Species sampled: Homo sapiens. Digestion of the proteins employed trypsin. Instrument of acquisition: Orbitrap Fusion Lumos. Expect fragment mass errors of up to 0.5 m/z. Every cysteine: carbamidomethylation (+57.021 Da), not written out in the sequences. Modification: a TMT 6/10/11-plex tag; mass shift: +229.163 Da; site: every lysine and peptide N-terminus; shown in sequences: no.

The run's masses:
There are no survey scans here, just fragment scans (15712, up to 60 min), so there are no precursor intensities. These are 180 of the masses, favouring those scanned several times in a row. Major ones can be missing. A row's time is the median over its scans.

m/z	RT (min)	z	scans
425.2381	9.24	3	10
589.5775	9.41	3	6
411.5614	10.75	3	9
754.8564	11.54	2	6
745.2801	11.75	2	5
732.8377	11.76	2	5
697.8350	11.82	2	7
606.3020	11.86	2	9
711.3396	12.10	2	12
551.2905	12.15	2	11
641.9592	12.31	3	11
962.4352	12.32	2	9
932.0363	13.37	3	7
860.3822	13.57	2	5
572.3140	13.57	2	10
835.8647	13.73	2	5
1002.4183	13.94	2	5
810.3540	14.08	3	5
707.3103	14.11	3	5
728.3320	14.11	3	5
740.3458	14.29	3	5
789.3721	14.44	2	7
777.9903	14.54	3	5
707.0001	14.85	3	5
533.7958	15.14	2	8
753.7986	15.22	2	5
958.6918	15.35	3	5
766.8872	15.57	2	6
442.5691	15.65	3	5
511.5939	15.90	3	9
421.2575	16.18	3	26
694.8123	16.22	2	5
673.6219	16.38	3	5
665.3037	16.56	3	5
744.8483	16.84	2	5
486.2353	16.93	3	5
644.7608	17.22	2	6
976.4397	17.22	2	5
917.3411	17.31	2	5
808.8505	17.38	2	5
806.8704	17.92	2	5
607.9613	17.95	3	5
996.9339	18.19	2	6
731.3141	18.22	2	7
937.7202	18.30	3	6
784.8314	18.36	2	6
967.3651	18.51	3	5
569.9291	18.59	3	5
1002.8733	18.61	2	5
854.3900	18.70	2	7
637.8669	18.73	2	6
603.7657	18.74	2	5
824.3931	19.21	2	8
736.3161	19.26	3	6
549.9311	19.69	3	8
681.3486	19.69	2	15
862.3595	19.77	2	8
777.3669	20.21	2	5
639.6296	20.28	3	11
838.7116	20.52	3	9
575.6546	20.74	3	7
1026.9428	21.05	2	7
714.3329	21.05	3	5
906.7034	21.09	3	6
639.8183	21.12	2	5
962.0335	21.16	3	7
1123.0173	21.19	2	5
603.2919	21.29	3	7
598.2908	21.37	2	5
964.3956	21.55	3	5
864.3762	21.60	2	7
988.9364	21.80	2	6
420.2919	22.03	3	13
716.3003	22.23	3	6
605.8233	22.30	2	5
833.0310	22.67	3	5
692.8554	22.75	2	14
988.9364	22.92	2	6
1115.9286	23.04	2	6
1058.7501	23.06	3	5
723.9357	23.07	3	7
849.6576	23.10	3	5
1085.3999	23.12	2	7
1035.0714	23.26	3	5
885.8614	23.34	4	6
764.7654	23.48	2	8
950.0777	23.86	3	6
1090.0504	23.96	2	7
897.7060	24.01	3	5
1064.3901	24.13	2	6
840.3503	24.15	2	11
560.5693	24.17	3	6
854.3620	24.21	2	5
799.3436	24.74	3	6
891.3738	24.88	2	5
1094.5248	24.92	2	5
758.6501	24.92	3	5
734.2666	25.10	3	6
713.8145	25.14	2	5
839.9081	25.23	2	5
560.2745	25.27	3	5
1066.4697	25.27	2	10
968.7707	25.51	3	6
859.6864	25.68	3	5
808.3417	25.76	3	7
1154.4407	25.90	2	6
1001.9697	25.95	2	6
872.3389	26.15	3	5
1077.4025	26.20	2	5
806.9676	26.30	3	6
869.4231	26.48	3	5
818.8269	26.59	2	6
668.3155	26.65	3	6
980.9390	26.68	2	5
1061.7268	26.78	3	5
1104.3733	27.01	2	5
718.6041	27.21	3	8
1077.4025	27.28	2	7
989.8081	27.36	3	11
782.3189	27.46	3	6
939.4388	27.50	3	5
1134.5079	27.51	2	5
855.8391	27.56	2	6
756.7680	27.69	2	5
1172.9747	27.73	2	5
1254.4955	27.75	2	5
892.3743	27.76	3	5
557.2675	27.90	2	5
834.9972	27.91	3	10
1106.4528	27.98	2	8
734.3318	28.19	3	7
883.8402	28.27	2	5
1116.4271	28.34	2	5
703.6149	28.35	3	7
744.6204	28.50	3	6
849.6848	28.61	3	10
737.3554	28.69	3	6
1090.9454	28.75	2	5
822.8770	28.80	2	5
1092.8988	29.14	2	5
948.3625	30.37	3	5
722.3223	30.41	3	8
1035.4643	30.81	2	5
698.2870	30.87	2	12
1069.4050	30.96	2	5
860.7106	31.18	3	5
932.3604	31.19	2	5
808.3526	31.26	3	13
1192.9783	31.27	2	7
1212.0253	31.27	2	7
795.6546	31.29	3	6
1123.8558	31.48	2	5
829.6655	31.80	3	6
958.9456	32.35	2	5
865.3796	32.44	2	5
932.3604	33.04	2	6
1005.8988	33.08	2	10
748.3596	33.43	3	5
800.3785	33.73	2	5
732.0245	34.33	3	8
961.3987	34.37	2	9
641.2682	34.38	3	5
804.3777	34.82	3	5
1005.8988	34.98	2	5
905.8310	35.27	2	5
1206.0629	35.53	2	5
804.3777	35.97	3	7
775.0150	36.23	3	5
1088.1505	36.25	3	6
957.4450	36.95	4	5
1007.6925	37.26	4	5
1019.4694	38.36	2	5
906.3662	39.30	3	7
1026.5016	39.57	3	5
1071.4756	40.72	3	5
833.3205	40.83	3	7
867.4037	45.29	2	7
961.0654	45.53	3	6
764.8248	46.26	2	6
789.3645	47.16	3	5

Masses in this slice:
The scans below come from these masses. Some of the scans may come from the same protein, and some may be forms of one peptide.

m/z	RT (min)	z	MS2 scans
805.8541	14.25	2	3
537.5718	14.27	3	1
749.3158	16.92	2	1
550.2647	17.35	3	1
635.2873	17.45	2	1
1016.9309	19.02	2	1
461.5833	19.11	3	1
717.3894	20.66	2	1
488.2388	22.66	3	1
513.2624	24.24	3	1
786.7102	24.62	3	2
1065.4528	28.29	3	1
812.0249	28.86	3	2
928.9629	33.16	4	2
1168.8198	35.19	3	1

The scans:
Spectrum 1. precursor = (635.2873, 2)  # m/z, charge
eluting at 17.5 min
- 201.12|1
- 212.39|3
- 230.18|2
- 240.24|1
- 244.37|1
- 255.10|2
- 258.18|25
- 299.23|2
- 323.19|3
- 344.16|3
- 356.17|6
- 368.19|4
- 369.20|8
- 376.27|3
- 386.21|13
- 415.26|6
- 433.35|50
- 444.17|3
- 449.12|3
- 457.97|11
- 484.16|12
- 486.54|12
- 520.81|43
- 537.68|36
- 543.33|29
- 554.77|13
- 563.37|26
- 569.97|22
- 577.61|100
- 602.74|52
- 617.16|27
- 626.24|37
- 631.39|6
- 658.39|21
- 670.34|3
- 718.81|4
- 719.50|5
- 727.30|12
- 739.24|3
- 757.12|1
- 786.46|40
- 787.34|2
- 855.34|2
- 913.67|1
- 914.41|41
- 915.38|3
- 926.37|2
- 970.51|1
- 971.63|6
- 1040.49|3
Top candidate: NAQDQQGS[+79.9663]L
Conf.: 99%
From: Kelch repeat and BTB domain-containing protein 7 (KBTBD7, Q8WVZ9)
Peak identities: 299.23 y2 +S[+79.9663]L, 356.17 y3 +G, 484.16 y4 +Q, 727.30 y6 +DQ, 855.34 y7 +Q, 926.37 y8 +A, 344.16 b1 +N, 415.26 b2 +A, 543.33 b3 +Q, 658.39 b4 +D, 786.46 b5 +Q, 914.41 b6 +Q, 971.63 b7 +G, 201.12 y2-H3PO4, 258.18 y3-H3PO4, 386.21 y4-H3PO4, 1040.49 b8-H3PO4, 626.24 p-H2O 2+, 787.34 b5 isotope, 915.38 b6 isotope

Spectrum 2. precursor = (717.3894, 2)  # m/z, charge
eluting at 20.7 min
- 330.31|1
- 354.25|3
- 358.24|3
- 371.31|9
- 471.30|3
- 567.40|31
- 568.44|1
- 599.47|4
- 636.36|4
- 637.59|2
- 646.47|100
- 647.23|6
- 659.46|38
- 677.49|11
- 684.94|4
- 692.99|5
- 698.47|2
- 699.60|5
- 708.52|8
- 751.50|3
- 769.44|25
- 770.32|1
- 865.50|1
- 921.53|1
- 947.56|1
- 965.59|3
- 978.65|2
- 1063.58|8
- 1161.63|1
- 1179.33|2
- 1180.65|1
Top candidate: QIQTS[+79.9663]PVPVR
Conf.: 90%
Could also be: QIQT[+79.9663]SPVPVR (5%)
These differ only in where the modification sits.
From: Serine/threonine-protein kinase LATS2 (LATS2, Q9NRM7)
Peak identities, assuming the first: 371.31 y3 +PVR, 567.40 y5 +PV, 358.24 b1 +Q, 471.30 b2 +I, 599.47 b3 +Q, 1063.58 b7, 354.25 y3-NH3, 636.36 y6-H3PO4, 865.50 y8-H3PO4, 978.65 y9-H3PO4, 769.44 b5-H3PO4, 965.59 b7-H3PO4, 1161.63 b9-H3PO4, 330.31 a1, 708.52 p-H2O 2+, 568.44 y5 isotope, 770.32 b5-H3PO4 isotope

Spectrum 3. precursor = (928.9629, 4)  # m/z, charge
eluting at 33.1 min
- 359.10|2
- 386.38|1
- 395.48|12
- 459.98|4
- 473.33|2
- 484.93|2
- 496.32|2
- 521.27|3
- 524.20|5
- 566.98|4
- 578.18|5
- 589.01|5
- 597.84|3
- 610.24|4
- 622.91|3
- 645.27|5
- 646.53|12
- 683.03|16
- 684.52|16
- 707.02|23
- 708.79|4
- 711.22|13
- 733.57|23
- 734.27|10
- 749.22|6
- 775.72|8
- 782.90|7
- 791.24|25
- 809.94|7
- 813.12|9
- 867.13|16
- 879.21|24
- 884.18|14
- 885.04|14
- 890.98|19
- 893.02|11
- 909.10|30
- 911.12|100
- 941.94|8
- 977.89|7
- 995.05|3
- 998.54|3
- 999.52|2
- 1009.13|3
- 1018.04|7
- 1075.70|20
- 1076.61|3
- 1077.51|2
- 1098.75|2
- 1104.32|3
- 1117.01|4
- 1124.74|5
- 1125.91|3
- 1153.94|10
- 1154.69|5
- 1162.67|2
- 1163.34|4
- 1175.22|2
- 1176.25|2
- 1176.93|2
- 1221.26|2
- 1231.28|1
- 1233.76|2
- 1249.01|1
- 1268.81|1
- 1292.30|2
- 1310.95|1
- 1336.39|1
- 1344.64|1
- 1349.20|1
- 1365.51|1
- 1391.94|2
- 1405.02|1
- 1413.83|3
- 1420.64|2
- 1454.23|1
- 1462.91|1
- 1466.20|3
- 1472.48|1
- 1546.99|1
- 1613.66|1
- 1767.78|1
Top candidate: SKDEEEDEES[+79.9663]DDADDTPILKPVSLLR
Conf.: 99%
From: Histone acetyltransferase KAT6A (KAT6A, Q92794)
Peak identities: 684.52 y6, 521.27 y7 2+ +K, 1154.69 y8 +L, 578.18 y8 2+, 683.03 y10 2+ +PI, 733.57 y11 2+ +T, 791.24 y12 2+ +D, 884.18 y14 2+ +AD, 395.48 b3 2+ +SKD, 459.98 b4 2+ +E, 524.20 b5 2+ +E, 589.01 b6 2+ +E, 1420.64 b8 +DE, 711.22 b8 2+, 1124.74 b15 2+, 1162.67 y19-H3PO4 2+, 1413.83 y23-H3PO4 2+, 809.94 b10-H3PO4 2+, 1018.04 b14-H3PO4 2+, 1075.70 b15-H3PO4 2+, 646.53 b7 2+ or a2

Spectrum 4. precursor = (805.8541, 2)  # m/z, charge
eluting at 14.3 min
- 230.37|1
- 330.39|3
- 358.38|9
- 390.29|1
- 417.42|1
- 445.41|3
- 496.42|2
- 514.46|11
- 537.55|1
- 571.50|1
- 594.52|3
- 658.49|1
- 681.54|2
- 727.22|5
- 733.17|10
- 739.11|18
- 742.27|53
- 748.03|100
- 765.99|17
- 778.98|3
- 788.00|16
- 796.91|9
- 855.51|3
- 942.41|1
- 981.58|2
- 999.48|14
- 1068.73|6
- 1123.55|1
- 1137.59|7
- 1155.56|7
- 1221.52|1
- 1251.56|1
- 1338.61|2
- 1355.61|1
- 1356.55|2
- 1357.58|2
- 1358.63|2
Top candidate: QSS[+79.9663]GSSSSGFGASR
Conf.: 95%
From: ATP-dependent RNA helicase DDX3Y (DDX3Y, O15523)
Peak identities: 390.29 y4, 681.54 y7 +SGF, 855.51 y9 +SS, 358.38 b1 +Q, 445.41 b2 +S, 981.58 y11-H2O, 1068.73 y12-H3PO4, 1155.56 y13-H3PO4, 514.46 b3-H3PO4, 571.50 b4-H3PO4, 658.49 b5-H3PO4, 739.11 b5-NH3, 1123.55 b10-H3PO4, 1251.56 b12-H3PO4, 1338.61 b13-H3PO4, 330.39 a1, 417.42 a2, 999.48 y11 or b8-H2O, 796.91 p-H2O 2+

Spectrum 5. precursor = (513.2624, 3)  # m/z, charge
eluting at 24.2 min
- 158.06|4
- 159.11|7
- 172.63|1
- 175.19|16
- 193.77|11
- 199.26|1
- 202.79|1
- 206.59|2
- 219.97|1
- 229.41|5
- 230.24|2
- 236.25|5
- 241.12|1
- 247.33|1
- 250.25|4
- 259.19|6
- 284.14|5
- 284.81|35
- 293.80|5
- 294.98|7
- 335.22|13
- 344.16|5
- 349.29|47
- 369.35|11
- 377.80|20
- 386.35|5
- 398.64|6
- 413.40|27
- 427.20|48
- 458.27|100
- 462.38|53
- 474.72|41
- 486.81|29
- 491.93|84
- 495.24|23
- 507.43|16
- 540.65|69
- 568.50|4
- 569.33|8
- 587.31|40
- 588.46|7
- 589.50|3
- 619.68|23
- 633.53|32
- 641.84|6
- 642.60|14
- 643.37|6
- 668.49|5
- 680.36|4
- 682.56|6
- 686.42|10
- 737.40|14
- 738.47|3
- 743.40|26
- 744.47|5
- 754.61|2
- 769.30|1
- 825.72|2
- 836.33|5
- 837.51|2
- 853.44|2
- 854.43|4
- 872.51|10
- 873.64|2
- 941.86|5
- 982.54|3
Top candidate: RLS[+79.9663]EGVEPWR
Conf.: 99%
From: Histone acetyltransferase KAT6A (KAT6A, Q92794)
Peak identities: 175.19 y1 +R, 458.27 y3 +PW, 587.31 y4 +E, 686.42 y5 +V, 743.40 y6 +G, 872.51 y7 +E, 386.35 b1 +R, 193.77 b1 2+, 250.25 b2 2+ +L, 682.56 b9 2+, 569.33 y4-H2O, 854.43 y7-H2O, 568.50 b3-H3PO4, 284.81 b3-H3PO4 2+, 349.29 b4-H3PO4 2+, 754.61 b5-H3PO4, 377.80 b5-H3PO4 2+, 982.54 b7-H3PO4, 491.93 b7-H3PO4 2+, 633.53 b9-H3PO4 2+, 427.20 b5 2+ or b6-H3PO4 2+, 540.65 b7 2+ or b8-H3PO4 2+, 507.43 p-H2O 3+, 159.11 Imm-W, 588.46 y4 isotope, 744.47 y6 isotope, 873.64 y7 isotope

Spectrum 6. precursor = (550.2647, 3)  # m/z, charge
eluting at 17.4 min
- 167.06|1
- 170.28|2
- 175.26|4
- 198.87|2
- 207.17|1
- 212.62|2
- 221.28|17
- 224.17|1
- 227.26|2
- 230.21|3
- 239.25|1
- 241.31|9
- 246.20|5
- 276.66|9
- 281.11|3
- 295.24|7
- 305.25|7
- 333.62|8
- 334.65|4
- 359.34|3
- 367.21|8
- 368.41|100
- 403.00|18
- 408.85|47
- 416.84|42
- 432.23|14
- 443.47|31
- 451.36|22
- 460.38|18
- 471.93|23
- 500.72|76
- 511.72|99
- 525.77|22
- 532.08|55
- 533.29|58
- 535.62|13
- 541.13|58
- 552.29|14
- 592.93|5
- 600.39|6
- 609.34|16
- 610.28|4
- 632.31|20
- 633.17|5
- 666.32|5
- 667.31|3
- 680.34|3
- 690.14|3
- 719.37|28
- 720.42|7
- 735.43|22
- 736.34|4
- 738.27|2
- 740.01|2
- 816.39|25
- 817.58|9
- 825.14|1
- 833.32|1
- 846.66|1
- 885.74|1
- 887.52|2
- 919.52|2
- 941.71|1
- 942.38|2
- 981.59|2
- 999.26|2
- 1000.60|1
Top candidate: HGGAGGS[+79.9663]PSVTWAR
Conf.: 99%
From: BRD4-interacting chromatin-remodeling complex-associated protein (BICRA, Q9NZM4)
Peak identities: 246.20 y2 +AR, 432.23 y3 +W, 533.29 y4 +T, 632.31 y5 +V, 719.37 y6 +S, 816.39 y7 +P, 408.85 y7 2+, 367.21 b1 +H, 212.62 b2 2+ +G, 241.31 b3 2+ +G, 552.29 b4 +A, 276.66 b4 2+, 609.34 b5 +G, 305.25 b5 2+, 666.32 b6 +G, 333.62 b6 2+, 833.32 b7 +S[+79.9663], 443.47 y8-H3PO4 2+, 471.93 y9-H3PO4 2+, 511.72 y9-H2O 2+, 592.93 y13-H3PO4 2+, 735.43 b7-H3PO4, 368.41 b7-H3PO4 2+, 416.84 b8-H3PO4 2+, 919.52 b9-H3PO4, 460.38 b9-H3PO4 2+, 600.39 b11-H2O 2+, 610.28 b5 isotope, 633.17 y5 isotope, 720.42 y6 isotope, 736.34 b7-H3PO4 isotope, 817.58 y7 isotope

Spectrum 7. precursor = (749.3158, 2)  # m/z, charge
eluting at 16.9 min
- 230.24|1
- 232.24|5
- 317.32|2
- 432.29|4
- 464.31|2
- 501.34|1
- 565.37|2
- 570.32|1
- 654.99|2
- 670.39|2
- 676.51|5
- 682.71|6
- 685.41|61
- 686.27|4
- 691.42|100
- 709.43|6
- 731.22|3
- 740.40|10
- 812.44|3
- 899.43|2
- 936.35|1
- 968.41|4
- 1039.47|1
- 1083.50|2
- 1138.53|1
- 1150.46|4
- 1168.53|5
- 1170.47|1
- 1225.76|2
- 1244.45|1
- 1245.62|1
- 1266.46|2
Top candidate: SFTCSSS[+79.9663]AEGR
Conf.: 95%
From: Phosphatidylinositol 3,4,5-trisphosphate 5-phosphatase 1 (INPP5D, Q92835)
Peak identities: 232.24 y2 +GR, 432.29 y4 +AE, 464.31 b2 +SF, 565.37 b3 +T, 812.44 b5 +CS, 899.43 b6 +S, 501.34 y5-H3PO4, 936.35 y9-H3PO4, 1083.50 y10-H3PO4, 968.41 b7-H3PO4, 1039.47 b8-H3PO4, 1168.53 b9-H3PO4, 740.40 p-H2O 2+

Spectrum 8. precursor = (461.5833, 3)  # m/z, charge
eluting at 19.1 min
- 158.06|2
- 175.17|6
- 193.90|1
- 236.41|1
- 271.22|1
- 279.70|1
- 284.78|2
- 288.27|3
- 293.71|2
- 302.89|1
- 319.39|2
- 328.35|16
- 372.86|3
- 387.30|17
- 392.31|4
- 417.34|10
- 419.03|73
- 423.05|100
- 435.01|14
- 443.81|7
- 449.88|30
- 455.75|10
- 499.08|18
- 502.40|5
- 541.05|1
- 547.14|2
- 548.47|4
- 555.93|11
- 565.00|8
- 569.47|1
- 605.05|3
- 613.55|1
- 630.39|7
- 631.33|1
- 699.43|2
Top candidate: RLSS[+79.9663]QDVLR
Conf.: 80%
Could also be: RLS[+79.9663]SQDVLR (15%)
These differ only in where the modification sits.
From: Histone acetyltransferase KAT6A (KAT6A, Q92794)
Peak identities, assuming the first: 175.17 y1 +R, 288.27 y2 +L, 387.30 y3 +V, 502.40 y4 +D, 630.39 y5 +Q, 293.71 b3 2+ +RLS, 548.47 b7 2+, 605.05 b8 2+ +L, 699.43 y6-H3PO4, 328.35 b4-H3PO4 2+, 392.31 b5-H3PO4 2+, 449.88 b6-H3PO4 2+, 555.93 b8-H3PO4 2+, 455.75 p-H2O 3+, 631.33 y5 isotope

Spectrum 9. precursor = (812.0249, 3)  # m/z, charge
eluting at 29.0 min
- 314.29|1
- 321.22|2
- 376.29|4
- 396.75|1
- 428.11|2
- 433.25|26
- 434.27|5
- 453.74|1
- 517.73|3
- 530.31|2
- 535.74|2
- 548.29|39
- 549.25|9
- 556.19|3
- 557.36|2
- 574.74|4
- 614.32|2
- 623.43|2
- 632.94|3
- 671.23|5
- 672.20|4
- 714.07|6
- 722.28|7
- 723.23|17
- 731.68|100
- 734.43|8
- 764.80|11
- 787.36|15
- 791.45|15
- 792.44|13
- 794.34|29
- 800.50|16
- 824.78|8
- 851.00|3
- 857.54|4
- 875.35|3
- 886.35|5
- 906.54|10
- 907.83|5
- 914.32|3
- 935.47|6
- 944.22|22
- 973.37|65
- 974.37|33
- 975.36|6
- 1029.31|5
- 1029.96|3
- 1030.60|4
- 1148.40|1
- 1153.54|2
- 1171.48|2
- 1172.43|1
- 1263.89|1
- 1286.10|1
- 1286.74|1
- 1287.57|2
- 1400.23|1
Top candidate: SS[+79.9663]TSDWPTDNQDGWDGK
Conf.: 50%
Could also be: SSTS[+79.9663]DWPTDNQDGWDGK (25%); S[+79.9663]STSDWPTDNQDGWDGK (10%); SST[+79.9663]SDWPTDNQDGWDGK (10%)
These differ only in where the modification sits.
From: Histone acetyltransferase KAT6A (KAT6A, Q92794)
Peak identities, assuming the first: 376.29 y1 +K, 433.25 y2 +G, 548.29 y3 +D, 734.43 y4 +W, 791.45 y5 +G, 906.54 y6 +D, 517.73 y7 2+ +Q, 574.74 y8 2+ +N, 731.68 y11 2+ +PTD, 787.36 b5, 973.37 b6 +W, 1171.48 b8 +PT, 764.80 b11 2+ +DNQ, 851.00 b13 2+ +DG, 944.22 b14 2+ +W, 1029.96 b16 2+ +DG, 530.31 y3-H2O, 623.43 y9-H2O 2+, 875.35 b6-H3PO4, 1153.54 b8-H2O, 434.27 y2 isotope, 549.25 y3 isotope, 974.37 b6 isotope, 1172.43 b8 isotope

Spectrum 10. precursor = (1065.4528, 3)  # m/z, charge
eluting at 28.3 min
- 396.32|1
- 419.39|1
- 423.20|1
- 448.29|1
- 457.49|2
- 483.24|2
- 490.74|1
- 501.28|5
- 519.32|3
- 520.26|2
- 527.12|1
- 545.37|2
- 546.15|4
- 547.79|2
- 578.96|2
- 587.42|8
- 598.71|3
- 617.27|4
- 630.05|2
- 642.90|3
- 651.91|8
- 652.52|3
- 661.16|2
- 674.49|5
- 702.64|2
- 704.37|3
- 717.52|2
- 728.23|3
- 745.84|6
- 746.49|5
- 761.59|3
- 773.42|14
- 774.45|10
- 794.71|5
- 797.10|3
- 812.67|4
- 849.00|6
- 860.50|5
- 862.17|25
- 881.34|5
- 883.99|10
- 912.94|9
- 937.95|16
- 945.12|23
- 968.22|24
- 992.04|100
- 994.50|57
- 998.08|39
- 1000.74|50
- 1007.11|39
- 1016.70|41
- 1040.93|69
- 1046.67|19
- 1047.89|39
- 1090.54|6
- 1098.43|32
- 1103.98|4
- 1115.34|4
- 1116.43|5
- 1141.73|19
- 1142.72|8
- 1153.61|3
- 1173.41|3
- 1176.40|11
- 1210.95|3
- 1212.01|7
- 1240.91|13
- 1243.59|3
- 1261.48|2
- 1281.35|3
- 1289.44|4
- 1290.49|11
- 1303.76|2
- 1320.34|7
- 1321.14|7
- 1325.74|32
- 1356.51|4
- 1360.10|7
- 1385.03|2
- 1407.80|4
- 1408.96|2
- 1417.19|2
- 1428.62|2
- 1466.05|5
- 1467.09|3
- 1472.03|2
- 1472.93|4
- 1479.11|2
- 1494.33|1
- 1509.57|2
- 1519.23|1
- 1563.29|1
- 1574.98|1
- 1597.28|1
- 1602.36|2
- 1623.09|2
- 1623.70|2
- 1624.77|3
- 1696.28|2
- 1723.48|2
Top candidate: DLSEVSETTESTDVKDSS[+79.9663]EAS[+79.9663]DSAS
Conf.: 65%
Could also be: DLSEVSETTESTDVKDS[+79.9663]SEAS[+79.9663]DSAS (10%); DLSEVSETTESTDVKDSS[+79.9663]EASDS[+79.9663]AS (10%)
These differ only in where the modification sits.
From: N-alpha-acetyltransferase 10 (NAA10, P41227)
Peak identities, assuming the first: 546.15 y5, 617.27 y6 +A, 912.94 y8 +S[+79.9663]E, 1115.34 y10 +DS, 937.95 y15 2+, 1325.74 y22 2+, 674.49 b4, 773.42 b5 +V, 860.50 b6 +S, 1090.54 b8 +ET, 1407.80 b11 +TES, 1623.70 b13 +TD, 862.17 b14 2+ +V, 1040.93 b15 2+ +K, 1098.43 b16 2+ +D, 1141.73 b17 2+ +S, 1466.05 b22 2+, 1509.57 b23 2+ +S, 519.32 y6-H3PO4, 728.23 y7-H2O, 1176.40 b18-H3PO4 2+, 1240.91 b19-H3PO4 2+, 1408.96 b11 isotope

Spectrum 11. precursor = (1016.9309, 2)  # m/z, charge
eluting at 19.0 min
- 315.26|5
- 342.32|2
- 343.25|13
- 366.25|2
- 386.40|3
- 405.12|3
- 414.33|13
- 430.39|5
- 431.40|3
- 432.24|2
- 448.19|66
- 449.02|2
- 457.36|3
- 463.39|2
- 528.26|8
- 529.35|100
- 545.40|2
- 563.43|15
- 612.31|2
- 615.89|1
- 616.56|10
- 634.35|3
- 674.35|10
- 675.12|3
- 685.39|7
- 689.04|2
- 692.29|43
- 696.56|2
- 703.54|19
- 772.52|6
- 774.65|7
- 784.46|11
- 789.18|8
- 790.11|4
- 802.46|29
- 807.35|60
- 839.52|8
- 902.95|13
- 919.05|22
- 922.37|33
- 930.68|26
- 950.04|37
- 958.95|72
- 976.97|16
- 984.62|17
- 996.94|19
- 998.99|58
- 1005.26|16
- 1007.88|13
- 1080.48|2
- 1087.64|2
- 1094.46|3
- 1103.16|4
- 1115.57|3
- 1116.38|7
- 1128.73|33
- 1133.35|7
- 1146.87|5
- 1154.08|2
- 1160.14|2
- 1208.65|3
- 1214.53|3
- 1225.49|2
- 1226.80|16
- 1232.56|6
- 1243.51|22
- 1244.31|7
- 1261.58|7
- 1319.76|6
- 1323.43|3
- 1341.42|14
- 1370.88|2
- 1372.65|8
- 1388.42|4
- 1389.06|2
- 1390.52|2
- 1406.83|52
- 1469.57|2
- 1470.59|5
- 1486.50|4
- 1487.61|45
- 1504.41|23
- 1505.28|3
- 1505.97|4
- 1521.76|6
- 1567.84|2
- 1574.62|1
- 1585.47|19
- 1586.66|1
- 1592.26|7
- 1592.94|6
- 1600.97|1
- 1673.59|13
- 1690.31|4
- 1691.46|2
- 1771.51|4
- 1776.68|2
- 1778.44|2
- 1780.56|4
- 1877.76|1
Top candidate: IADSSVQT[+79.9663]DDEDGESR
Conf.: 99%
From: Protein bassoon (BSN, Q9UPA5)
Peak identities: 448.19 y4, 563.43 y5 +D, 692.29 y6 +E, 807.35 y7 +D, 922.37 y8 +D, 1504.41 y13, 343.25 b1 +I, 414.33 b2 +A, 529.35 b3 +D, 703.54 b5 +SS, 802.46 b6 +V, 930.68 b7 +Q, 1226.80 b9 +T[+79.9663]D, 1341.42 b10 +D, 1470.59 b11 +E, 1585.47 b12 +D, 545.40 y5-H2O, 674.35 y6-H2O, 789.18 y7-H2O, 1005.26 y9-H3PO4, 1133.35 y10-H3PO4, 1214.53 y10-NH3, 1232.56 y11-H3PO4, 1406.83 y13-H3PO4, 1486.50 y13-H2O, 1521.76 y14-H3PO4, 685.39 b5-H2O, 784.46 b6-H2O, 1094.46 b8-NH3, 1128.73 b9-H3PO4, 1208.65 b9-H2O, 1243.51 b10-H3PO4, 1372.65 b11-H3PO4, 1487.61 b12-H3PO4, 1567.84 b12-H2O, 315.26 a1, 386.40 a2, 774.65 a6, 616.56 b4 or y10 2+, 1673.59 y15-NH3 or b14-H3PO4, 1007.88 p-H2O 2+, 449.02 y4 isotope, 790.11 y7-H2O isotope, 1244.31 b10-H3PO4 isotope, 1505.28 y13 isotope, 1586.66 b12 isotope

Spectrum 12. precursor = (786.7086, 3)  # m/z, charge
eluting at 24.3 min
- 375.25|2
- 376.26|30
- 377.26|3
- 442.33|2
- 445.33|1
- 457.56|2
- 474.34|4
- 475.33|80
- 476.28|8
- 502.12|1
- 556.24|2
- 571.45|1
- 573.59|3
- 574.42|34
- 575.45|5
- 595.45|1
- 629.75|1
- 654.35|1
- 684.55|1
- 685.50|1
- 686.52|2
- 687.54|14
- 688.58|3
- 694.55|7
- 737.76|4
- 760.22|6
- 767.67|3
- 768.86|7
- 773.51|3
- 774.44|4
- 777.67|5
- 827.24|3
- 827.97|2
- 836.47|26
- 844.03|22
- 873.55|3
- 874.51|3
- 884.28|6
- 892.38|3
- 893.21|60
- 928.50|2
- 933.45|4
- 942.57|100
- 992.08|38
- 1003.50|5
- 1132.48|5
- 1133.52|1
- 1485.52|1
Top candidate: SQEGENEEGS[+79.9663]EGELVVK
Conf.: 95%
From: Phosphatidylinositol 3,4,5-trisphosphate 5-phosphatase 1 (INPP5D, Q92835)
Peak identities: 376.26 y1 +K, 475.33 y2 +V, 574.42 y3 +V, 687.54 y4 +L, 873.55 y6 +GE, 760.22 b5, 874.51 b6 +N, 1003.50 b7 +E, 1132.48 b8 +E, 1485.52 b11 +GS[+79.9663]E, 836.47 b13 2+ +GE, 942.57 b15 2+ +LV, 992.08 b16 2+ +V, 556.24 b3-H2O, 827.24 b13-H2O 2+, 933.45 b15-H2O 2+, 844.03 b14-H3PO4 2+ or y14-H3PO4 2+, 893.21 y14 2+ or b14 2+, 377.26 y1 isotope, 476.28 y2 isotope, 575.45 y3 isotope, 688.58 y4 isotope, 1133.52 b8 isotope

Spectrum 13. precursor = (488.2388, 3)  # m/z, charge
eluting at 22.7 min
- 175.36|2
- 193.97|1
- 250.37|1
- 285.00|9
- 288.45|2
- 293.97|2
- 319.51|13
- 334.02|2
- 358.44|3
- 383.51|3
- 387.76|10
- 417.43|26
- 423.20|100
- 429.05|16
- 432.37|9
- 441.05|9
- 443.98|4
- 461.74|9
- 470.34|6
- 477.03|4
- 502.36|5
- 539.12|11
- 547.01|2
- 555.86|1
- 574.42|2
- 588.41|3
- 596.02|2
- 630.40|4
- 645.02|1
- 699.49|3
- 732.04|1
Top candidate: RLS[+79.9663]S[+79.9663]QDVLR
Conf.: 99%
From: Histone acetyltransferase KAT6A (KAT6A, Q92794)
Peak identities: 175.36 y1 +R, 288.45 y2 +L, 387.76 y3 +V, 502.36 y4 +D, 630.40 y5 +Q, 334.02 b3 2+ +RLS[+79.9663], 417.43 b4 2+ +S[+79.9663], 539.12 b6 2+ +QD, 588.41 b7 2+ +V, 699.49 y6-H3PO4, 285.00 b3-H3PO4 2+, 432.37 b5-H3PO4 2+, 596.02 b8-H3PO4 2+, 358.44 a1

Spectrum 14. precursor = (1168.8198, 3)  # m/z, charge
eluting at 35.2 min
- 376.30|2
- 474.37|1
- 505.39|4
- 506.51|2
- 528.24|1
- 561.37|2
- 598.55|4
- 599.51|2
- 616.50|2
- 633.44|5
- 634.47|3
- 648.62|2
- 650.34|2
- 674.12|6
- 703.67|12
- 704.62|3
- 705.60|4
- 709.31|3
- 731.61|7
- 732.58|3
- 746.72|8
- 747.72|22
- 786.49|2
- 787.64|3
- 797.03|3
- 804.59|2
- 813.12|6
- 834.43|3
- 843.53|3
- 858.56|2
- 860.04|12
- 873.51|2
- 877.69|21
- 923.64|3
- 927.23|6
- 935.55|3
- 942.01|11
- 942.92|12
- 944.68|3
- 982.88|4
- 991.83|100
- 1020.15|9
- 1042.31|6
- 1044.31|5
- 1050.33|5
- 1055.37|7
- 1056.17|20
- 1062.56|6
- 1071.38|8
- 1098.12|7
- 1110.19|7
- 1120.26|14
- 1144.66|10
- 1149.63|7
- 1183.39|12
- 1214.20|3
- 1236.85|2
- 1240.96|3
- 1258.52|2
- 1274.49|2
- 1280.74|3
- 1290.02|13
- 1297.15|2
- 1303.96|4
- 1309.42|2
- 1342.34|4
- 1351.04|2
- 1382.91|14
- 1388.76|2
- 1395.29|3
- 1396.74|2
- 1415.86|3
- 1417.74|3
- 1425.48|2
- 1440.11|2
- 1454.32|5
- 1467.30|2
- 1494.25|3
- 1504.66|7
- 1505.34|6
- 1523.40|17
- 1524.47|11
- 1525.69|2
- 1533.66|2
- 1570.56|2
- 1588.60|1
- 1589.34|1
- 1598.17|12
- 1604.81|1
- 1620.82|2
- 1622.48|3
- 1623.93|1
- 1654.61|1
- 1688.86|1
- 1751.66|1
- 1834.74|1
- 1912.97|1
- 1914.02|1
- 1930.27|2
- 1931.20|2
Top candidate: EDMAALEKDYEEVGADS[+79.9663]ADGEDEGEEY
Conf.: 98%
From: Tubulin alpha-1C chain (TUBA1C, Q9BQE3)
Peak identities: 927.23 y8, 1042.31 y9 +D, 1395.29 y12 +DS[+79.9663]A, 1523.40 y14 +GA, 1622.48 y15 +V, 1258.52 y20 2+, 877.69 b11 2+, 942.01 b12 2+ +E, 991.83 b13 2+ +V, 1020.15 b14 2+ +G, 1290.02 b19 2+, 1382.91 b21 2+ +GE, 1440.11 b22 2+ +D, 1504.66 b23 2+ +E, 1425.48 y14-H3PO4, 1467.30 y25-H3PO4 2+, 1183.39 b18-H3PO4 2+, 1524.47 y14 isotope

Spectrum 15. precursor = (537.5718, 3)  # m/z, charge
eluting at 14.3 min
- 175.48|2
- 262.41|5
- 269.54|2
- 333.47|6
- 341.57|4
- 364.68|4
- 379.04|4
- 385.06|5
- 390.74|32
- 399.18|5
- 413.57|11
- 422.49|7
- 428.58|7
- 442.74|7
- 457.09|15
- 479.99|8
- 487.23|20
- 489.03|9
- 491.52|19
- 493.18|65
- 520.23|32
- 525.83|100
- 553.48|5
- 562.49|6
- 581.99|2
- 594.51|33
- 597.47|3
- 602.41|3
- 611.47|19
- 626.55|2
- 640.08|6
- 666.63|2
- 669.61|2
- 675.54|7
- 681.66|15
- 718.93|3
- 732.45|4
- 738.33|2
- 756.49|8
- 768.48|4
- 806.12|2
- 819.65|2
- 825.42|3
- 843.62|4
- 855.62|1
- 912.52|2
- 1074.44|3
Top candidate: QS[+79.9663]SGSSSSGFGASR
Conf.: 45%
Could also be: QSS[+79.9663]GSSSSGFGASR (40%); QSSGS[+79.9663]SSSGFGASR (10%)
These differ only in where the modification sits.
From: ATP-dependent RNA helicase DDX3Y (DDX3Y, O15523)
Peak identities, assuming the first: 262.41 y2 +SR, 333.47 y3 +A, 594.51 y6 +GFG, 681.66 y7 +S, 341.57 y7 2+, 768.48 y8 +S, 385.06 y8 2+, 855.62 y9 +S, 428.58 y9 2+, 669.61 b4, 756.49 b5 +S, 843.62 b6 +S, 611.47 b10 2+, 640.08 b11 2+ +G, 675.54 b12 2+ +A, 718.93 b13 2+ +S, 491.52 y11-H2O 2+, 413.57 b6-H2O 2+, 457.09 b7-H2O 2+, 489.03 b9-H3PO4 2+, 562.49 b10-H3PO4 2+, 626.55 b12-H3PO4 2+

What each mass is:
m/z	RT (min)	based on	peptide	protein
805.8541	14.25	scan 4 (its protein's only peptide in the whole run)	QSS[+79.9663]GSSSSGFGASR	DDX3Y (rests on one peptide)
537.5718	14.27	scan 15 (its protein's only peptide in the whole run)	QS[+79.9663]SGSSSSGFGASR (site uncertain)	DDX3Y (rests on one peptide)
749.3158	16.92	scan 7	SFTCSSS[+79.9663]AEGR	INPP5D
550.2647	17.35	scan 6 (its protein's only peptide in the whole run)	HGGAGGS[+79.9663]PSVTWAR	BICRA (rests on one peptide)
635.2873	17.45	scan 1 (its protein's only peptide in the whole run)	NAQDQQGS[+79.9663]L	KBTBD7 (rests on one peptide)
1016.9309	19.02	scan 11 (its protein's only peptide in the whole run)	IADSSVQT[+79.9663]DDEDGESR	BSN (rests on one peptide)
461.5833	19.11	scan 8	RLSS[+79.9663]QDVLR (site uncertain)	KAT6A
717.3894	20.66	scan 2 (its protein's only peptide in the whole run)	QIQTS[+79.9663]PVPVR (site uncertain)	LATS2 (rests on one peptide)
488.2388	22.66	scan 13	RLS[+79.9663]S[+79.9663]QDVLR	KAT6A
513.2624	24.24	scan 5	RLS[+79.9663]EGVEPWR	KAT6A
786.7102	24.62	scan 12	SQEGENEEGS[+79.9663]EGELVVK	INPP5D
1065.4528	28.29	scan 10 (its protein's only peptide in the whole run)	DLSEVSETTESTDVKDSS[+79.9663]EAS[+79.9663]DSAS (site uncertain)	NAA10 (rests on one peptide)
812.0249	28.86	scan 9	SS[+79.9663]TSDWPTDNQDGWDGK (site uncertain)	KAT6A
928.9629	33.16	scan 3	SKDEEEDEES[+79.9663]DDADDTPILKPVSLLR	KAT6A
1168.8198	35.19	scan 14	EDMAALEKDYEEVGADS[+79.9663]ADGEDEGEEY	TUBA1C

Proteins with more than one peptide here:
- Scans 3, 5, 8, 9 and 13: 4 peptides of Histone acetyltransferase KAT6A (KAT6A, Q92794). These scans cover residues 447-463, 939-948, 1087-1095 and 1104-1129 of its 2004 residues.
- Scans 7 and 12: 2 peptides of Phosphatidylinositol 3,4,5-trisphosphate 5-phosphatase 1 (INPP5D, Q92835). These scans cover residues 763-779 and 1085-1095 of its 1189 residues.